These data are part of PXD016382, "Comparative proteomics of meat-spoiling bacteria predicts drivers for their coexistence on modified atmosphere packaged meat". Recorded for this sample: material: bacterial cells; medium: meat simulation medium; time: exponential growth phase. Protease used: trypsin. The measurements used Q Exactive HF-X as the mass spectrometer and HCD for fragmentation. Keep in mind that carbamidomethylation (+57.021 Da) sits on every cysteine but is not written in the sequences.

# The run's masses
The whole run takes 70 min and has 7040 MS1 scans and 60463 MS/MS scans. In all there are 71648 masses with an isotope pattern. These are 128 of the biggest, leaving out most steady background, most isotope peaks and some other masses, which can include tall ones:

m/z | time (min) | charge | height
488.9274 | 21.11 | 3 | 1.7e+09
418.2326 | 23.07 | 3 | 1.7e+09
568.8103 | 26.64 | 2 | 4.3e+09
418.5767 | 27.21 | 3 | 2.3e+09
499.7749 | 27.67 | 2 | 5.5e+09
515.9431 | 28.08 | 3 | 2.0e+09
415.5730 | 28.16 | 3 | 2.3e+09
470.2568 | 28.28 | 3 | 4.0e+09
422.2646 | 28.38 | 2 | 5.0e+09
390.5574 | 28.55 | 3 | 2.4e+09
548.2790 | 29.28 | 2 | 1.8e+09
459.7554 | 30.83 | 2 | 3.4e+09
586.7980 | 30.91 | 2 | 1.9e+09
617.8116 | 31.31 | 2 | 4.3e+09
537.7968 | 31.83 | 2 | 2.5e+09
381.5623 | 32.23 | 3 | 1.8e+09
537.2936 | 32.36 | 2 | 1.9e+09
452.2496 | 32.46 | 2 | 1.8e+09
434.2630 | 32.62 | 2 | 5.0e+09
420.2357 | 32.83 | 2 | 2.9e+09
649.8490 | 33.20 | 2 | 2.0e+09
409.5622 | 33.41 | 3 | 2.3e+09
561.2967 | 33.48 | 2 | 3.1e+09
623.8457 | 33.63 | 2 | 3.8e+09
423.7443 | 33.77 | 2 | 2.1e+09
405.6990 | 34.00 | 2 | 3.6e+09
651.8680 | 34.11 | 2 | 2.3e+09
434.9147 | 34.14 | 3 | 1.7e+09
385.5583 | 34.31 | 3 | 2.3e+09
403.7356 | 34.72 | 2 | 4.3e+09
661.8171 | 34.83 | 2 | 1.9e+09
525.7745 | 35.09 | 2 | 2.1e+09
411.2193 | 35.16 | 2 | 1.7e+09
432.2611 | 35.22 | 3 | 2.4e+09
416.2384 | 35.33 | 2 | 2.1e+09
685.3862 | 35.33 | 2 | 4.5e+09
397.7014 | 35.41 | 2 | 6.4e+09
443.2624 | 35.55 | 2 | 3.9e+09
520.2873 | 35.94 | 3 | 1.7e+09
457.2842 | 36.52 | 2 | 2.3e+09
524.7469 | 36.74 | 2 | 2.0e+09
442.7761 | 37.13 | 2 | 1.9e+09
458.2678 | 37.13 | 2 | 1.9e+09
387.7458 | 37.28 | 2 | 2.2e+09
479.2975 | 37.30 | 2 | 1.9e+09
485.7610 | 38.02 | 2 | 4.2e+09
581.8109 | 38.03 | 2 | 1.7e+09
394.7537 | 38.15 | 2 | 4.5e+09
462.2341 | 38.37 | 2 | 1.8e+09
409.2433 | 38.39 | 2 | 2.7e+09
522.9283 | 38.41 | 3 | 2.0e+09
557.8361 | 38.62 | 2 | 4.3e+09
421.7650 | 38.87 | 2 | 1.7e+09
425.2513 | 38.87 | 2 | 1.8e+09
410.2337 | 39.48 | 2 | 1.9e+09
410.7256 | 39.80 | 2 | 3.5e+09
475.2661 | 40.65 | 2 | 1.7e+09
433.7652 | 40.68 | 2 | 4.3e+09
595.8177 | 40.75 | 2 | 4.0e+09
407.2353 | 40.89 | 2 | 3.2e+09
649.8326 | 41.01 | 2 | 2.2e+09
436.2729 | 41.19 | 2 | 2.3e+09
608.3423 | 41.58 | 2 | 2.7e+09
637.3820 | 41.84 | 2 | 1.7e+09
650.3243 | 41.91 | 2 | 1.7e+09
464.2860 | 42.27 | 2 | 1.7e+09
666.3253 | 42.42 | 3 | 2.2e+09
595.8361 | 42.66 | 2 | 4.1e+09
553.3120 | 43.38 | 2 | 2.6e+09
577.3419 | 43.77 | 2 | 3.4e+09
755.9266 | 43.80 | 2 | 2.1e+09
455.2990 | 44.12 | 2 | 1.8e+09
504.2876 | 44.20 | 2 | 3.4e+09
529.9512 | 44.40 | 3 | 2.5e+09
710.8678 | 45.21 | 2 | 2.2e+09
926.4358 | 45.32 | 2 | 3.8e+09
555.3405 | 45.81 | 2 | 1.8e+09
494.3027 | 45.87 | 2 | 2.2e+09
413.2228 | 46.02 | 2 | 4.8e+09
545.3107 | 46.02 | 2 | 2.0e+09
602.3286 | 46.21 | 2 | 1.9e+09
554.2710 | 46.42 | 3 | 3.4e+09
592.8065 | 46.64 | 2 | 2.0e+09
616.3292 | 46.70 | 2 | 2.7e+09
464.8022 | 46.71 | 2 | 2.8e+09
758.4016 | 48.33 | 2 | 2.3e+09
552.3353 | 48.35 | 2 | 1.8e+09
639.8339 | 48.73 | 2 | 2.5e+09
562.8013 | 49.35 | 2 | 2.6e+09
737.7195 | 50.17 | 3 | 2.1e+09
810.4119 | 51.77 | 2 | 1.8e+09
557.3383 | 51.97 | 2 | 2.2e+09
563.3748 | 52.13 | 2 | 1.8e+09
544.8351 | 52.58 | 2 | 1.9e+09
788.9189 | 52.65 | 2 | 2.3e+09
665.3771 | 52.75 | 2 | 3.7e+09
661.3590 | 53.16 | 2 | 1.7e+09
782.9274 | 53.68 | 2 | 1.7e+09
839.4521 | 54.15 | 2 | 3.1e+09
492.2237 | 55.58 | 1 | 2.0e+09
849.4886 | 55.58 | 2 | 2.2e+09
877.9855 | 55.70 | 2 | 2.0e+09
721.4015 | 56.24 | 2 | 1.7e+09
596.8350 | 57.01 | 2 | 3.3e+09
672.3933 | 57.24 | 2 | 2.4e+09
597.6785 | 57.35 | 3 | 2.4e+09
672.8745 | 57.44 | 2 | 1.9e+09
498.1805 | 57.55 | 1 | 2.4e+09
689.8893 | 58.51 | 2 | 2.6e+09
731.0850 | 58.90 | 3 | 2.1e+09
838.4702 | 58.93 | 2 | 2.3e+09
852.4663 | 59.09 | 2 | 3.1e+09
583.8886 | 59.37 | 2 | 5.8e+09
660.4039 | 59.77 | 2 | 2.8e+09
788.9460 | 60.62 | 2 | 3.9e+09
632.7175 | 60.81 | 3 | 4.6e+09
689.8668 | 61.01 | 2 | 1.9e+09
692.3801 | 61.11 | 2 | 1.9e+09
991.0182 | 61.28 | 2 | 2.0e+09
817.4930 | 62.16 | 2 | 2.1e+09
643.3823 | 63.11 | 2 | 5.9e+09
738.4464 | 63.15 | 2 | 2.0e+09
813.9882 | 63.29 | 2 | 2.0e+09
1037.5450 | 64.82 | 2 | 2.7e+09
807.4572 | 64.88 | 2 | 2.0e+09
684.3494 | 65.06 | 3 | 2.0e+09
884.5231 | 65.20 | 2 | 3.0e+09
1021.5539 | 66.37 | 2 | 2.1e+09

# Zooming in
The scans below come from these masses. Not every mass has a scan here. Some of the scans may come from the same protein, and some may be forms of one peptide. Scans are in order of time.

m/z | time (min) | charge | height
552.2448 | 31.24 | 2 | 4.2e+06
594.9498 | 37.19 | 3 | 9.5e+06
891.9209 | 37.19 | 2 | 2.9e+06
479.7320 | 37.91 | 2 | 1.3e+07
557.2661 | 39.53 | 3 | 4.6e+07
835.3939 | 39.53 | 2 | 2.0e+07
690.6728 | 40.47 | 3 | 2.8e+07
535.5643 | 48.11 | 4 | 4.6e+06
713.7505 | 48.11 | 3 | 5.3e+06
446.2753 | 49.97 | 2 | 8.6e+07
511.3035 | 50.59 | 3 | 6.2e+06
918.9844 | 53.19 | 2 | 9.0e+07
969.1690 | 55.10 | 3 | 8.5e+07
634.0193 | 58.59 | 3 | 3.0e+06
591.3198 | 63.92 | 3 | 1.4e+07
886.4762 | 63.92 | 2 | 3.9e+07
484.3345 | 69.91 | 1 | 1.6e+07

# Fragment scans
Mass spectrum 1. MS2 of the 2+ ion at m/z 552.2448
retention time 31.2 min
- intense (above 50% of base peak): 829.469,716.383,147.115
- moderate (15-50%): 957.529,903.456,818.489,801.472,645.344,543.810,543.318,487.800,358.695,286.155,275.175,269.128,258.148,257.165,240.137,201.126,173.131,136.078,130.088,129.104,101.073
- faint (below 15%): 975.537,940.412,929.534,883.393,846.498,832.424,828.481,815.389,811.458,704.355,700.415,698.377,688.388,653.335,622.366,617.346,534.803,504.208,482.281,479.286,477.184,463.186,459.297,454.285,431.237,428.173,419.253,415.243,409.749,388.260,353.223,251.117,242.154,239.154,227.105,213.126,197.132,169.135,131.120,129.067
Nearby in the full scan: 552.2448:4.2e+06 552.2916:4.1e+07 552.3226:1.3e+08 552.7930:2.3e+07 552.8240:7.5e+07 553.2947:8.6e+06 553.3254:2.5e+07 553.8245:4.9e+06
Ions assigned: imm Y (136.078) | y5 (653.335) | y7 (883.393) | y8 (940.412)
Sequence: YGN(deam)DSVEYR (0.30)
Source protein: Alpha,alpha-phosphotrehalase (treC, A0A1D2LT62), if the peptide is right

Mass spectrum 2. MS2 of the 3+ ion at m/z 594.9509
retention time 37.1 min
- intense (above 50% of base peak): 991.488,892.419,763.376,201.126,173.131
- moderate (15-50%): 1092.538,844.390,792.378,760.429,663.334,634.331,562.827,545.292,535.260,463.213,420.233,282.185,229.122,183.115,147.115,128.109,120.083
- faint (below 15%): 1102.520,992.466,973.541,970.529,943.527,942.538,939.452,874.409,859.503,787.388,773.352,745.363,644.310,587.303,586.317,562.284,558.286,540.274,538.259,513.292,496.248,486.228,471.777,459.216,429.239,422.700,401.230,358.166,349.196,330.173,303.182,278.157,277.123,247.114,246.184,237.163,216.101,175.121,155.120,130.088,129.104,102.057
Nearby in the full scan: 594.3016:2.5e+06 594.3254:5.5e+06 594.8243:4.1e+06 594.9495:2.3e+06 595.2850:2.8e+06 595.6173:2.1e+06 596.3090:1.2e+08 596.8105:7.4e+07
Ions assigned: a1 (102.057) | imm F (120.083) | y1 (175.121) | y2 (303.182) | b8++ (422.700) | y3 (463.213) | y4 (562.284) | b6 (644.310) | y5 (663.334) | a7 (745.363) | b7 (773.352) | y6 (792.378) | b8 (844.390) | y7 (939.452) | y8-H2O (992.466)
Sequence: EGRTEAEAFETVCQR (0.99)
Source protein: Alpha,alpha-phosphotrehalase (treC, A0A1D2LT62)

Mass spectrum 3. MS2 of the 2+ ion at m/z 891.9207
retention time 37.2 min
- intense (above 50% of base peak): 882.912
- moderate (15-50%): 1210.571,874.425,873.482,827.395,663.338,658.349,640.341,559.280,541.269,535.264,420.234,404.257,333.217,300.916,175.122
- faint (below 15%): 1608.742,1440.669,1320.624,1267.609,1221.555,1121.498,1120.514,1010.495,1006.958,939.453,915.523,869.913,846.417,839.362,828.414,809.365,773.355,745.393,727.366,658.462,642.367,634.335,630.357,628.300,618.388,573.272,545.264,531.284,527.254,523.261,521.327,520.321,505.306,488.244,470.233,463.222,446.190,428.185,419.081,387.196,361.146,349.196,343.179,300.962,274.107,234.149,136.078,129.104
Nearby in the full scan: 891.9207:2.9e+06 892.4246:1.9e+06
Same neutral mass as scan 2, in a different charge state and at about the same time. Shared peaks include that scan's b7, y1, y5 and y7.
Ions assigned: y1 (175.122) | b3 (343.179) | y3-NH3 (446.190) | y7++ (470.233) | y4-NH3 (545.264) | b5 (573.272) | y5 (663.338) | b7 (773.355) | y14++ (827.395) | parent-H2O++ (882.912) | y7 (939.453) | y8 (1010.495) | b10 (1120.514) | y10 (1210.571) | b11 (1221.555) | b12 (1320.624) | y12 (1440.669)
Sequence: EGRTEAEAFETVCQR (0.99)
Source protein: Alpha,alpha-phosphotrehalase (treC, A0A1D2LT62)

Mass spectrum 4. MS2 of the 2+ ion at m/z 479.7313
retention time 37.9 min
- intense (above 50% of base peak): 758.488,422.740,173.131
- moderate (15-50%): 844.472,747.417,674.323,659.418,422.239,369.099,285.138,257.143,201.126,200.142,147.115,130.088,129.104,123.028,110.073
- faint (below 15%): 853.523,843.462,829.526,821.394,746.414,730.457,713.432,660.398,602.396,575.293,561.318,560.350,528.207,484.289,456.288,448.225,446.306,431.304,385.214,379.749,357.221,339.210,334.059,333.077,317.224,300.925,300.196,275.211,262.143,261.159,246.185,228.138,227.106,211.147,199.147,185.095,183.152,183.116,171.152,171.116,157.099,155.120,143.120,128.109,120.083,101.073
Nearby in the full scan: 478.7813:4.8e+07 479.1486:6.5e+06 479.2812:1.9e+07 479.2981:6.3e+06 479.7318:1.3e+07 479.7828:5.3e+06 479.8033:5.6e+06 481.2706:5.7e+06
Ions assigned: imm H (110.073) | imm F (120.083) | y1-H2O (129.104) | y1-NH3 (130.088) | y1 (147.115) | a2 (257.143) | y2 (262.143) | b2 (285.138) | y3 (448.225) | y5 (674.323) | y6 (821.394)
Sequence: HFPEWDK (0.98)
Source protein: Acyl-CoA thioesterase (yneP, A0A1D2KRE0)

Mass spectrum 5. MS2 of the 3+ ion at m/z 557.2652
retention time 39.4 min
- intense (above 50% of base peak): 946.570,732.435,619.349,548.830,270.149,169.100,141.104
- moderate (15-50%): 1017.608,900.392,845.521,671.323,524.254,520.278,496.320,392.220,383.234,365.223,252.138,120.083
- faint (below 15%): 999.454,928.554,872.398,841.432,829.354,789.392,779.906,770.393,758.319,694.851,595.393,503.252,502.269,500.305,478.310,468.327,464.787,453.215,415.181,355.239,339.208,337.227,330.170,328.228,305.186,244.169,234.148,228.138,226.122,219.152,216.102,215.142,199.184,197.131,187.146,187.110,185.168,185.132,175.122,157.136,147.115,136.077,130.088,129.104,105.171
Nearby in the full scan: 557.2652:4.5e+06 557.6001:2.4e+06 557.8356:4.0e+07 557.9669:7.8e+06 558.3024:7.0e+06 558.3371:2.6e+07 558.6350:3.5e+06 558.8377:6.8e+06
Ions assigned: imm F (120.083) | imm Y (136.077) | y1 (175.122) | b7++ (415.181) | y3 (453.215) | y4 (524.254) | y5 (671.323) | b6 (758.319) | y6 (770.393) | b7 (829.354) | y7 (841.432) | a8 (872.398) | b8 (900.392) | b9 (999.454)
Sequence: RQDQDDAAVFAYDR (0.99)
Source protein: Alpha,alpha-phosphotrehalase (treC, A0A1D2LT62)

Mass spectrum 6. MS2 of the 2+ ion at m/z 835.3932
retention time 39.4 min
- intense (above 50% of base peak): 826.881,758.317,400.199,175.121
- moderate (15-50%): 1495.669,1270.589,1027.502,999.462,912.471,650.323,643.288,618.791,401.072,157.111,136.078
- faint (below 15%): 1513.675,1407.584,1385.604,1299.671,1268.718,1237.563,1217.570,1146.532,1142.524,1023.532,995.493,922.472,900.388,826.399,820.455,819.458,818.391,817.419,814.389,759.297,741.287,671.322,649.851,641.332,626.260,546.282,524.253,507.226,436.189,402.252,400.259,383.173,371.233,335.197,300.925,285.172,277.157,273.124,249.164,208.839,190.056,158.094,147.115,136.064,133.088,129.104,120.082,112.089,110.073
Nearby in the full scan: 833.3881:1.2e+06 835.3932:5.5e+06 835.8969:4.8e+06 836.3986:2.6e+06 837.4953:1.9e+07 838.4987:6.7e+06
The same neutral mass as scan 5, at another charge and at about the same time. Recurring here: scan 5's b6, b8, b9, y1, y4 and y5.
Ions assigned: imm R-NH3 (112.089) | imm F (120.082) | imm Y (136.078) | y1-H2O (157.111) | y1-NH3 (158.094) | y1 (175.121) | y2-NH3 (273.124) | b2 (285.172) | b3-NH3 (383.173) | b3 (400.199) | y3-NH3 (436.189) | y4-NH3 (507.226) | y4 (524.253) | b5-NH3 (626.260) | b5 (643.288) | y5 (671.322) | b6-NH3 (741.287) | b6 (758.317) | parent-NH3++ (826.881) | b8 (900.388) | y8 (912.471) | b9 (999.462) | y9 (1027.502) | y10 (1142.524) | b10 (1146.532) | b11 (1217.570) | y11 (1270.589) | y12 (1385.604) | b13 (1495.669) | y13 (1513.675)
Sequence: RQDQDDAAVFAYDR (0.99)
Source protein: Alpha,alpha-phosphotrehalase (treC, A0A1D2LT62)

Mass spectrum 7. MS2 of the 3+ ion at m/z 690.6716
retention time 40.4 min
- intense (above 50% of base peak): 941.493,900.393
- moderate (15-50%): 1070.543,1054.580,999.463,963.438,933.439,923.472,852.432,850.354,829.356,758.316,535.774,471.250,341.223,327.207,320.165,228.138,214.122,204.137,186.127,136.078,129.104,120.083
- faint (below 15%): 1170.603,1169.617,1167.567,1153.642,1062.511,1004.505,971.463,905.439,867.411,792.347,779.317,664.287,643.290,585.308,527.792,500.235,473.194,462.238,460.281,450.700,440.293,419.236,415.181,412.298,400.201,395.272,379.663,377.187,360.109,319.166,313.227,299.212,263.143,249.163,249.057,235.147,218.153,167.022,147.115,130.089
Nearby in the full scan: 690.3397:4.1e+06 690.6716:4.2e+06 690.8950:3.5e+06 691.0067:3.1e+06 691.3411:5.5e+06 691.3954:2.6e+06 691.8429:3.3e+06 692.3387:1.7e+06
Ions assigned: imm F (120.083) | y1-H2O (129.104) | y1-NH3 (130.089) | imm Y (136.078) | y1 (147.115) | y2-H2O (186.127) | y2 (204.137) | y3 (319.166) | b6++ (379.663) | b3 (400.201) | b7++ (415.181) | b8++ (450.700) | y8++ (462.238) | b9++ (500.235) | y9++ (535.774) | y10++ (585.308) | b5 (643.290) | b6 (758.316) | b7 (829.356) | y7 (852.432) | b15-NH3++ (867.411) | b8 (900.393) | y8 (923.472) | b16++ (933.439) | a9 (971.463) | b9 (999.463) | y9 (1070.543) | y10 (1169.617)
Sequence: RQDQDDAAVFAYDRVDGK as its M+1 isotope (0.99)
Source protein: Alpha,alpha-phosphotrehalase (treC, A0A1D2LT62)

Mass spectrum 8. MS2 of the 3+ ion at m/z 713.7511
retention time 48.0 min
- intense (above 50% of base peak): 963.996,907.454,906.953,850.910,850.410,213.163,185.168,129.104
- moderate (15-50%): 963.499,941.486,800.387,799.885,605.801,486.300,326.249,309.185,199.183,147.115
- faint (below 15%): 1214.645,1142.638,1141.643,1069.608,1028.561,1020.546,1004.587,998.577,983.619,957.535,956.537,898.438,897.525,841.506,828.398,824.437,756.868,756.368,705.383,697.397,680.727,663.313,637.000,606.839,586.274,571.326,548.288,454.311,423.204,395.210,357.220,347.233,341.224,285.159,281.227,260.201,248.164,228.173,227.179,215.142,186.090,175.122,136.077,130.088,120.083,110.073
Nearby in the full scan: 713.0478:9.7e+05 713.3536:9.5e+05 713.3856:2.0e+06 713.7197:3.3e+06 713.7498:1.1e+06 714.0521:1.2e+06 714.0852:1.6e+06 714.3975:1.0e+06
Ions assigned: imm H (110.073) | y1-H2O (129.104) | y1-NH3 (130.088) | y1 (147.115) | b2 (228.173) | y2 (248.164) | y3 (347.233) | b3 (357.220) | b11++ (571.326) | y19+++ (680.727) | y8 (897.525) | y18++ (956.537) | b9 (957.535) | y9 (998.577) | y10 (1069.608) | b11 (1141.643) | b11 iso1 (1142.638)
Sequence: VKETGELSLLATTQHAIVTK (0.90)
Source protein: Acyl-CoA thioesterase (yneP, A0A1D2KRE0)
Further peaks fit a co-eluting peptide: VDAHYEIIPEIK [z=2] - y2 (260.201) | b4 (423.204) | y4 (486.300) | b7 (828.398) | b8 (941.486)

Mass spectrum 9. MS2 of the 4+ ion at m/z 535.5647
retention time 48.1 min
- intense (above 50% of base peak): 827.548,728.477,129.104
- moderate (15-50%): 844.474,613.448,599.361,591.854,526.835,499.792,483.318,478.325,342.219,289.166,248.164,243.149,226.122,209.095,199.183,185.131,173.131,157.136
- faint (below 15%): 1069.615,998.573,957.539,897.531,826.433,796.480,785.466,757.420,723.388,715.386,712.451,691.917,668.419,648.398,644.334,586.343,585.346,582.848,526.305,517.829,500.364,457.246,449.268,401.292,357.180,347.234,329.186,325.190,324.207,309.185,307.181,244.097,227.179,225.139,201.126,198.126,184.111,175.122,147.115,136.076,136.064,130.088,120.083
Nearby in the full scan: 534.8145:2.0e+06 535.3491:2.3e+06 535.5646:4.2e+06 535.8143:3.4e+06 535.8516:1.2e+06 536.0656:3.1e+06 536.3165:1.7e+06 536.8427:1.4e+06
Same neutral mass as scan 8, at another charge and at about the same time. The peaks in common include that scan's b9, y1, y2, y3, y8, y9 and y10.
Ions assigned: y1-H2O (129.104) | y1-NH3 (130.088) | y1 (147.115) | y2 (248.164) | y3 (347.234) | y8++ (449.268) | y9++ (499.792) | y10-H2O++ (526.305) | y11-H2O++ (582.848) | y11++ (591.854) | b6 (644.334) | y12++ (648.398) | y6 (668.419) | y13++ (691.917) | b7 (757.420) | y7 (796.480) | y8 (897.531) | b9 (957.539) | y9 (998.573) | y10 (1069.615)
Sequence: VKETGELSLLATTQHAIVTK (0.99)
Source protein: Acyl-CoA thioesterase (yneP, A0A1D2KRE0)

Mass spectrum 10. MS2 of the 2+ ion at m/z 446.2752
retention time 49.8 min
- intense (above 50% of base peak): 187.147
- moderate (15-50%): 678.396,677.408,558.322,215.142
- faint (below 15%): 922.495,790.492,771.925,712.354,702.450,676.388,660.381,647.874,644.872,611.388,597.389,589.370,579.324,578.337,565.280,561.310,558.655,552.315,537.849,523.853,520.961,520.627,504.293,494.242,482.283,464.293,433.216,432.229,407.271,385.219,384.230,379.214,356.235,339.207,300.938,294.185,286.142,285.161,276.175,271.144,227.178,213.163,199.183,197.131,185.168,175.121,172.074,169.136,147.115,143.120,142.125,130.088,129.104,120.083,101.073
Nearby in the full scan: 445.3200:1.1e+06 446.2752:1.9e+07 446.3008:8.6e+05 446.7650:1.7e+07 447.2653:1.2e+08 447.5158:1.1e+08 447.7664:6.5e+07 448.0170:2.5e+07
Ions assigned: imm F (120.083) | y1-H2O (129.104) | y1-NH3 (130.088) | y1 (147.115) | int. NG (172.074) | int. LV-CO (185.168) | a2 (187.147) | b2-H2O (197.131) | int. LV (213.163) | b2 (215.142) | int. VNG (271.144) | y2-H2O (276.175) | int. NGL (285.161) | y2 (294.185) | y6++ (339.207) | int. LVNG (384.230) | y3 (407.271) | int. NGLF (432.229) | y4 (464.293) | y5-NH3 (561.310) | y5 (578.337) | y6-NH3 (660.381) | y6 (677.408) | y7 (790.492)
Sequence: TLVNGLFK (0.99)
Source protein: Alpha,alpha-phosphotrehalase (treC, A0A1D2LT62)

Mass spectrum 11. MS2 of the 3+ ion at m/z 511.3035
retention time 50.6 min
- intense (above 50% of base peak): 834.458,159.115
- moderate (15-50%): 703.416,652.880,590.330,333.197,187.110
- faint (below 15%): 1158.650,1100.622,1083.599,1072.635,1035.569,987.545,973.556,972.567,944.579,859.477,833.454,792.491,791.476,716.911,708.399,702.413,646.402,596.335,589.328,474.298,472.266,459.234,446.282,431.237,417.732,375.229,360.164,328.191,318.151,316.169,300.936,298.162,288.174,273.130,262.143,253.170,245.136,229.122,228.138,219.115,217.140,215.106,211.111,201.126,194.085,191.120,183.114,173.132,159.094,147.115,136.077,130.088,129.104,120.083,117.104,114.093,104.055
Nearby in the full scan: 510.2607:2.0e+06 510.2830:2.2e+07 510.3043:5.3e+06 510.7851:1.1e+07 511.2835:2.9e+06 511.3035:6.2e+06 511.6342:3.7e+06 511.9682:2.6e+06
Ions assigned: y1-H2O (129.104) | y1-NH3 (130.088) | imm Y (136.077) | y1 (147.115) | imm W (159.094) | b2-NH3 (211.111) | b2 (228.138) | y2-NH3 (316.169) | y2 (333.197) | y3 (446.282) | y9++ (596.335) | y5 (646.402) | y10++ (652.880) | y11-NH3++ (708.399) | y11++ (716.911) | y8 (1035.569)
Sequence: VQLRPYESIIWK (0.90)
Source protein: Alpha,alpha-phosphotrehalase (treC, A0A1D2LT62)

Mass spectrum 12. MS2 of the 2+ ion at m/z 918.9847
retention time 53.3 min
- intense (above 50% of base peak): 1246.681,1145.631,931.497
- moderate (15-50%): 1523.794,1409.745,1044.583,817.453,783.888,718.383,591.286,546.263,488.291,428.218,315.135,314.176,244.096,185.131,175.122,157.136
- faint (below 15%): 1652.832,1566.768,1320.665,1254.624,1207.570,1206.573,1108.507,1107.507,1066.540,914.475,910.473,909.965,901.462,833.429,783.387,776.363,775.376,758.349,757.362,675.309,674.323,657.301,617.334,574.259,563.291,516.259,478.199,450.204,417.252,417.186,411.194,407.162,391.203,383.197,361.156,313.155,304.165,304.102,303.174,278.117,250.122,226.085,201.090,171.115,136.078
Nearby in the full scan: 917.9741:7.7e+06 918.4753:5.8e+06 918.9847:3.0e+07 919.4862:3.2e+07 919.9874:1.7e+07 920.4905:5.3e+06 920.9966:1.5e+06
Ions assigned: imm Y (136.078) | a2 (157.136) | y1 (175.122) | b2 (185.131) | int. AE (201.090) | int. EN-H2O (226.085) | int. EN (244.096) | int. NY-CO (250.122) | int. NY (278.117) | y2 (304.165) | b3 (314.176) | int. AEN (315.135) | int. ENY (407.162) | b4-NH3 (411.194) | y3 (417.252) | b4 (428.218) | int. AENY (478.199) | y4 (488.291) | a5 (563.291) | b5-NH3 (574.259) | b5 (591.286) | y5 (617.334) | b6-H2O (674.323) | b6-NH3 (675.309) | y6 (718.383) | b7-H2O (775.376) | b7-NH3 (776.363) | y7 (817.453) | parent-NH3++ (910.473) | y8-NH3 (914.475) | y8 (931.497) | y9 (1044.583) | y10 (1145.631) | y11 (1246.681) | y12 (1409.745) | y13 (1523.794) | y14 (1652.832)
Sequence: IAENYTTINVTEALER (0.99)
Source protein: Alpha,alpha-phosphotrehalase (treC, A0A1D2LT62)
Further peaks fit a co-eluting peptide: GMDIVIVTTANTDEEAR [z=2] - b3 (304.102) | b4 (417.186) | b5 (516.259) | y10 (1107.507) | y11 (1206.573)

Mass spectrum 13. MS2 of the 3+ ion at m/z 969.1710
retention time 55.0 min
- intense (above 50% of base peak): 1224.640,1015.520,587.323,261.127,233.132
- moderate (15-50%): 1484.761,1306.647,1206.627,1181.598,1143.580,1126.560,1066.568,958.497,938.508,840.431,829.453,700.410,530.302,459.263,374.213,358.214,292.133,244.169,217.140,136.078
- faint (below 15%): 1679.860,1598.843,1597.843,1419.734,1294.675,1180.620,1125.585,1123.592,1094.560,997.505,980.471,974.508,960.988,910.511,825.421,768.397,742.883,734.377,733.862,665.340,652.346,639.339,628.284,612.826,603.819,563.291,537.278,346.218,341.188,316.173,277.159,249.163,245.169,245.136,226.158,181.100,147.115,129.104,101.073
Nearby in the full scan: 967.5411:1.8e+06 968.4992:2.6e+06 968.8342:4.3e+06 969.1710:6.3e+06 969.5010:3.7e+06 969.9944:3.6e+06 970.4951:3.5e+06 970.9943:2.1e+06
Ions assigned: imm Q (101.073) | y1-H2O (129.104) | imm Y (136.078) | y1 (147.115) | a2 (217.140) | y2-H2O (226.158) | int. PY-CO (233.132) | y2 (244.169) | b2 (245.136) | int. YI-CO (249.163) | int. PY (261.127) | int. YI (277.159) | int. YQ (292.133) | b3 (316.173) | y3-NH3 (341.188) | y3 (358.214) | int. PYI (374.213) | y4 (459.263) | y5 (530.302) | int. PYIY (537.278) | y11-H2O++ (563.291) | y6 (587.323) | b12-H2O++ (603.819) | b12++ (612.826) | b13-H2O++ (652.346) | int. PYIYQ (665.340) | y7 (700.410) | b14-NH3++ (734.377) | b14++ (742.883) | b7 (768.397) | b8 (825.421) | y8 (829.453) | y15++ (840.431) | a9 (910.511) | b9 (938.508) | y9 (958.497) | y10-H2O (997.505) | y10 (1015.520) | b10 (1066.568) | b11 (1123.592) | y11-NH3 (1126.560) | y11 (1143.580) | b12-H2O (1206.627) | b12 (1224.640) | y12 (1306.647) | y13 (1419.734) | b14 (1484.761) | b15 (1597.843) | b15 iso1 (1598.843) | y15 (1679.860)
Sequence: MLALAMHGLQGTPYIYQGEEIGATNPK as its M+2 isotope (0.99)
Source protein: Alpha,alpha-phosphotrehalase (treC, A0A1D2LT62)

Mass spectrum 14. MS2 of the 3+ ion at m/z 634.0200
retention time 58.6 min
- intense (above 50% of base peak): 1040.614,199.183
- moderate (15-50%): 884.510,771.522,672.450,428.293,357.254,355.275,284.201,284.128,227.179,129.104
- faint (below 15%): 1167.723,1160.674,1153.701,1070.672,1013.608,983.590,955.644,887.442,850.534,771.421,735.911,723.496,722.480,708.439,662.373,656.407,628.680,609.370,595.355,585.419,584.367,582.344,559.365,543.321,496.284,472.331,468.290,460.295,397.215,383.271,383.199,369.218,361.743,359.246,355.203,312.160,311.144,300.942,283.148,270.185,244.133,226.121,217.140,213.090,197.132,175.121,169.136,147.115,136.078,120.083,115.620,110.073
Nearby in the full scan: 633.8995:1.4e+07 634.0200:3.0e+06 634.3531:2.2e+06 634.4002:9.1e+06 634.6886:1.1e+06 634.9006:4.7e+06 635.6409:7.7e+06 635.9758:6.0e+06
Ions assigned: imm H (110.073) | imm F (120.083) | imm Y (136.078) | y1 (175.121) | b2-H2O (226.121) | b2 (244.133) | y3 (359.246) | y6++ (361.743) | y4 (472.331) | y5 (585.419) | y10++ (662.373) | y6 (722.480) | y11++ (735.911) | y7 (850.534) | b7 (887.442) | y8 (1013.608) | y9 (1160.674)
Sequence: KDSVFYFYQHLIALR (0.90)
Source protein: Alpha,alpha-phosphotrehalase (treC, A0A1D2LT62)
Further peaks fit a co-eluting peptide: VPDAIVIVATIR [z=2] - b2 (197.132) | b3 (312.160) | b4 (383.199) | y4 (460.295) | b5 (496.284) | y5 (559.365) | b6 (595.355) | y6 (672.450) | b7 (708.439) | y7 (771.522) | y9 (955.644) | y10 (1070.672) | y11 (1167.723)

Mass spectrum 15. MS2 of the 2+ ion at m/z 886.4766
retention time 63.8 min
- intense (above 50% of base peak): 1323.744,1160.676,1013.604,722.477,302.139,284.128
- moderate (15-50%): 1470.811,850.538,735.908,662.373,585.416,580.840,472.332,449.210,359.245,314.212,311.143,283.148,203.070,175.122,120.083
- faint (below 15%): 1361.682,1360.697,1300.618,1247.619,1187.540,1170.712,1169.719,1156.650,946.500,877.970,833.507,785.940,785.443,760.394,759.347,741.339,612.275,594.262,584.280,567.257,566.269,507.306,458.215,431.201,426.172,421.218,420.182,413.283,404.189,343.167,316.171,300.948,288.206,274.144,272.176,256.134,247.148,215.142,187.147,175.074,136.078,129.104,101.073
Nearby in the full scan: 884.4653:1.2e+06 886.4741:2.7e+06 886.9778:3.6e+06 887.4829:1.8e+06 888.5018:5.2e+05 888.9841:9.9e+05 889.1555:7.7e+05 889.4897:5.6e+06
Against scan 14, the neutral mass is about 128.10 Da lighter. Recurring here: scan 14's y4, y5, y6, y7, y8, y9, y10++ and y11++. Shifted by that mass: scan 14's b7 to 759.347 (b6 here).
Ions assigned: imm Q (101.073) | imm F (120.083) | imm Y (136.078) | a2 (175.074) | y1 (175.122) | b2 (203.070) | int. VF (247.148) | a3 (274.144) | int. FY-CO (283.148) | b3-H2O (284.128) | y2 (288.206) | b3 (302.139) | int. FY (311.143) | y3 (359.245) | b4-H2O (431.201) | b4 (449.210) | int. FYF (458.215) | y4 (472.332) | y8++ (507.306) | y9++ (580.840) | a5 (584.280) | y5 (585.416) | b5 (612.275) | y10++ (662.373) | y6 (722.477) | y11++ (735.908) | b6-H2O (741.339) | b6 (759.347) | y12++ (785.443) | y12++ iso1 (785.940) | y7-NH3 (833.507) | y7 (850.538) | y8 (1013.604) | y9 (1160.676) | b9 (1187.540) | b10 (1300.618) | y10 (1323.744) | y11 (1470.811)
Sequence: DSVFYFYQHLIALR (0.99)
Source protein: Alpha,alpha-phosphotrehalase (treC, A0A1D2LT62)

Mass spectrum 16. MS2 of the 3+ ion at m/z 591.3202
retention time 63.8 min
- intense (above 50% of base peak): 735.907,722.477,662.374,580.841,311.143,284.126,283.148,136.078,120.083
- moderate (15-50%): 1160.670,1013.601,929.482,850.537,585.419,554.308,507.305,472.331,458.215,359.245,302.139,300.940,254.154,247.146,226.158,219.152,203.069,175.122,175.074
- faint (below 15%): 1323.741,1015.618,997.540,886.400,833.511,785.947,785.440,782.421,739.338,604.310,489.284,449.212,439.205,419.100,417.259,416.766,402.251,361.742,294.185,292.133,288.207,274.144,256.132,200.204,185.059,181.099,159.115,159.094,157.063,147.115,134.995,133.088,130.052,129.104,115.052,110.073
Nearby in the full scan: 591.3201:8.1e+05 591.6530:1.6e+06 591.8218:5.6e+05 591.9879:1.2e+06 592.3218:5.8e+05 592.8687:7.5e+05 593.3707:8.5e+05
The same neutral mass as scan 15, at another charge and at about the same time. Recurring here: scan 15's y8, y8++, y9, y9++, y10, y10++, y11++ and y12++.
Ions assigned: imm H (110.073) | imm F (120.083) | imm Y (136.078) | a2 (175.074) | y1 (175.122) | b2-H2O (185.059) | b2 (203.069) | int. VF-CO (219.152) | int. VF (247.146) | a3 (274.144) | int. FY-CO (283.148) | b3-H2O (284.126) | y2 (288.207) | int. YQ (292.133) | b3 (302.139) | int. FY (311.143) | y3 (359.245) | y6++ (361.742) | y7-NH3++ (417.259) | int. FYQ (439.205) | b4 (449.212) | int. FYF (458.215) | y4 (472.331) | y8++ (507.305) | y9++ (580.841) | y5 (585.419) | y10++ (662.374) | y6 (722.477) | y11++ (735.907) | y12++ (785.440) | y12++ iso1 (785.947) | y7-NH3 (833.511) | y7 (850.537) | y8 (1013.601) | y9 (1160.670) | y10 (1323.741)
Sequence: DSVFYFYQHLIALR (0.99)
Source protein: Alpha,alpha-phosphotrehalase (treC, A0A1D2LT62)

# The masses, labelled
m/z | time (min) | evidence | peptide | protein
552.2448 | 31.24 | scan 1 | YGN(deam)DSVEYR (only a guess) | treC, if the peptide is right
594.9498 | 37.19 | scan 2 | EGRTEAEAFETVCQR | treC
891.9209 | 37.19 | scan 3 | EGRTEAEAFETVCQR | treC
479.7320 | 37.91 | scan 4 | HFPEWDK | yneP
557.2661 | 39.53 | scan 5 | RQDQDDAAVFAYDR | treC
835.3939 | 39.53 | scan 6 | RQDQDDAAVFAYDR | treC
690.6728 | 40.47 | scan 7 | RQDQDDAAVFAYDRVDGK as its M+1 isotope | treC
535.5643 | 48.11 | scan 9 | VKETGELSLLATTQHAIVTK | yneP
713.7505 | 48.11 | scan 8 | VKETGELSLLATTQHAIVTK | yneP
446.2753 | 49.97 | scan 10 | TLVNGLFK | treC
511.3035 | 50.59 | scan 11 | VQLRPYESIIWK | treC
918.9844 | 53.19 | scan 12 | IAENYTTINVTEALER | treC
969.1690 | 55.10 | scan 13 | MLALAMHGLQGTPYIYQGEEIGATNPK as its M+2 isotope | treC
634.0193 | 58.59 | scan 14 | KDSVFYFYQHLIALR | treC
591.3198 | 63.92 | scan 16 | DSVFYFYQHLIALR | treC
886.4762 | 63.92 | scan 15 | DSVFYFYQHLIALR | treC
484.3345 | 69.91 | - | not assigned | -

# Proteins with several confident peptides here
- Scans 2, 3, 5, 6, 7, 10, 11, 12, 13, 14, 15 and 16: 9 peptides of Alpha,alpha-phosphotrehalase (treC, A0A1D2LT62). These scans cover residues 347-373, 395-409, 437-467, 472-497 and 540-551 of its 556 residues. Scan 1 may belong here too.
- Scans 4, 8 and 9: 2 peptides of Acyl-CoA thioesterase (yneP, A0A1D2KRE0). These scans cover residues 97-116 and 127-133 of its 140 residues.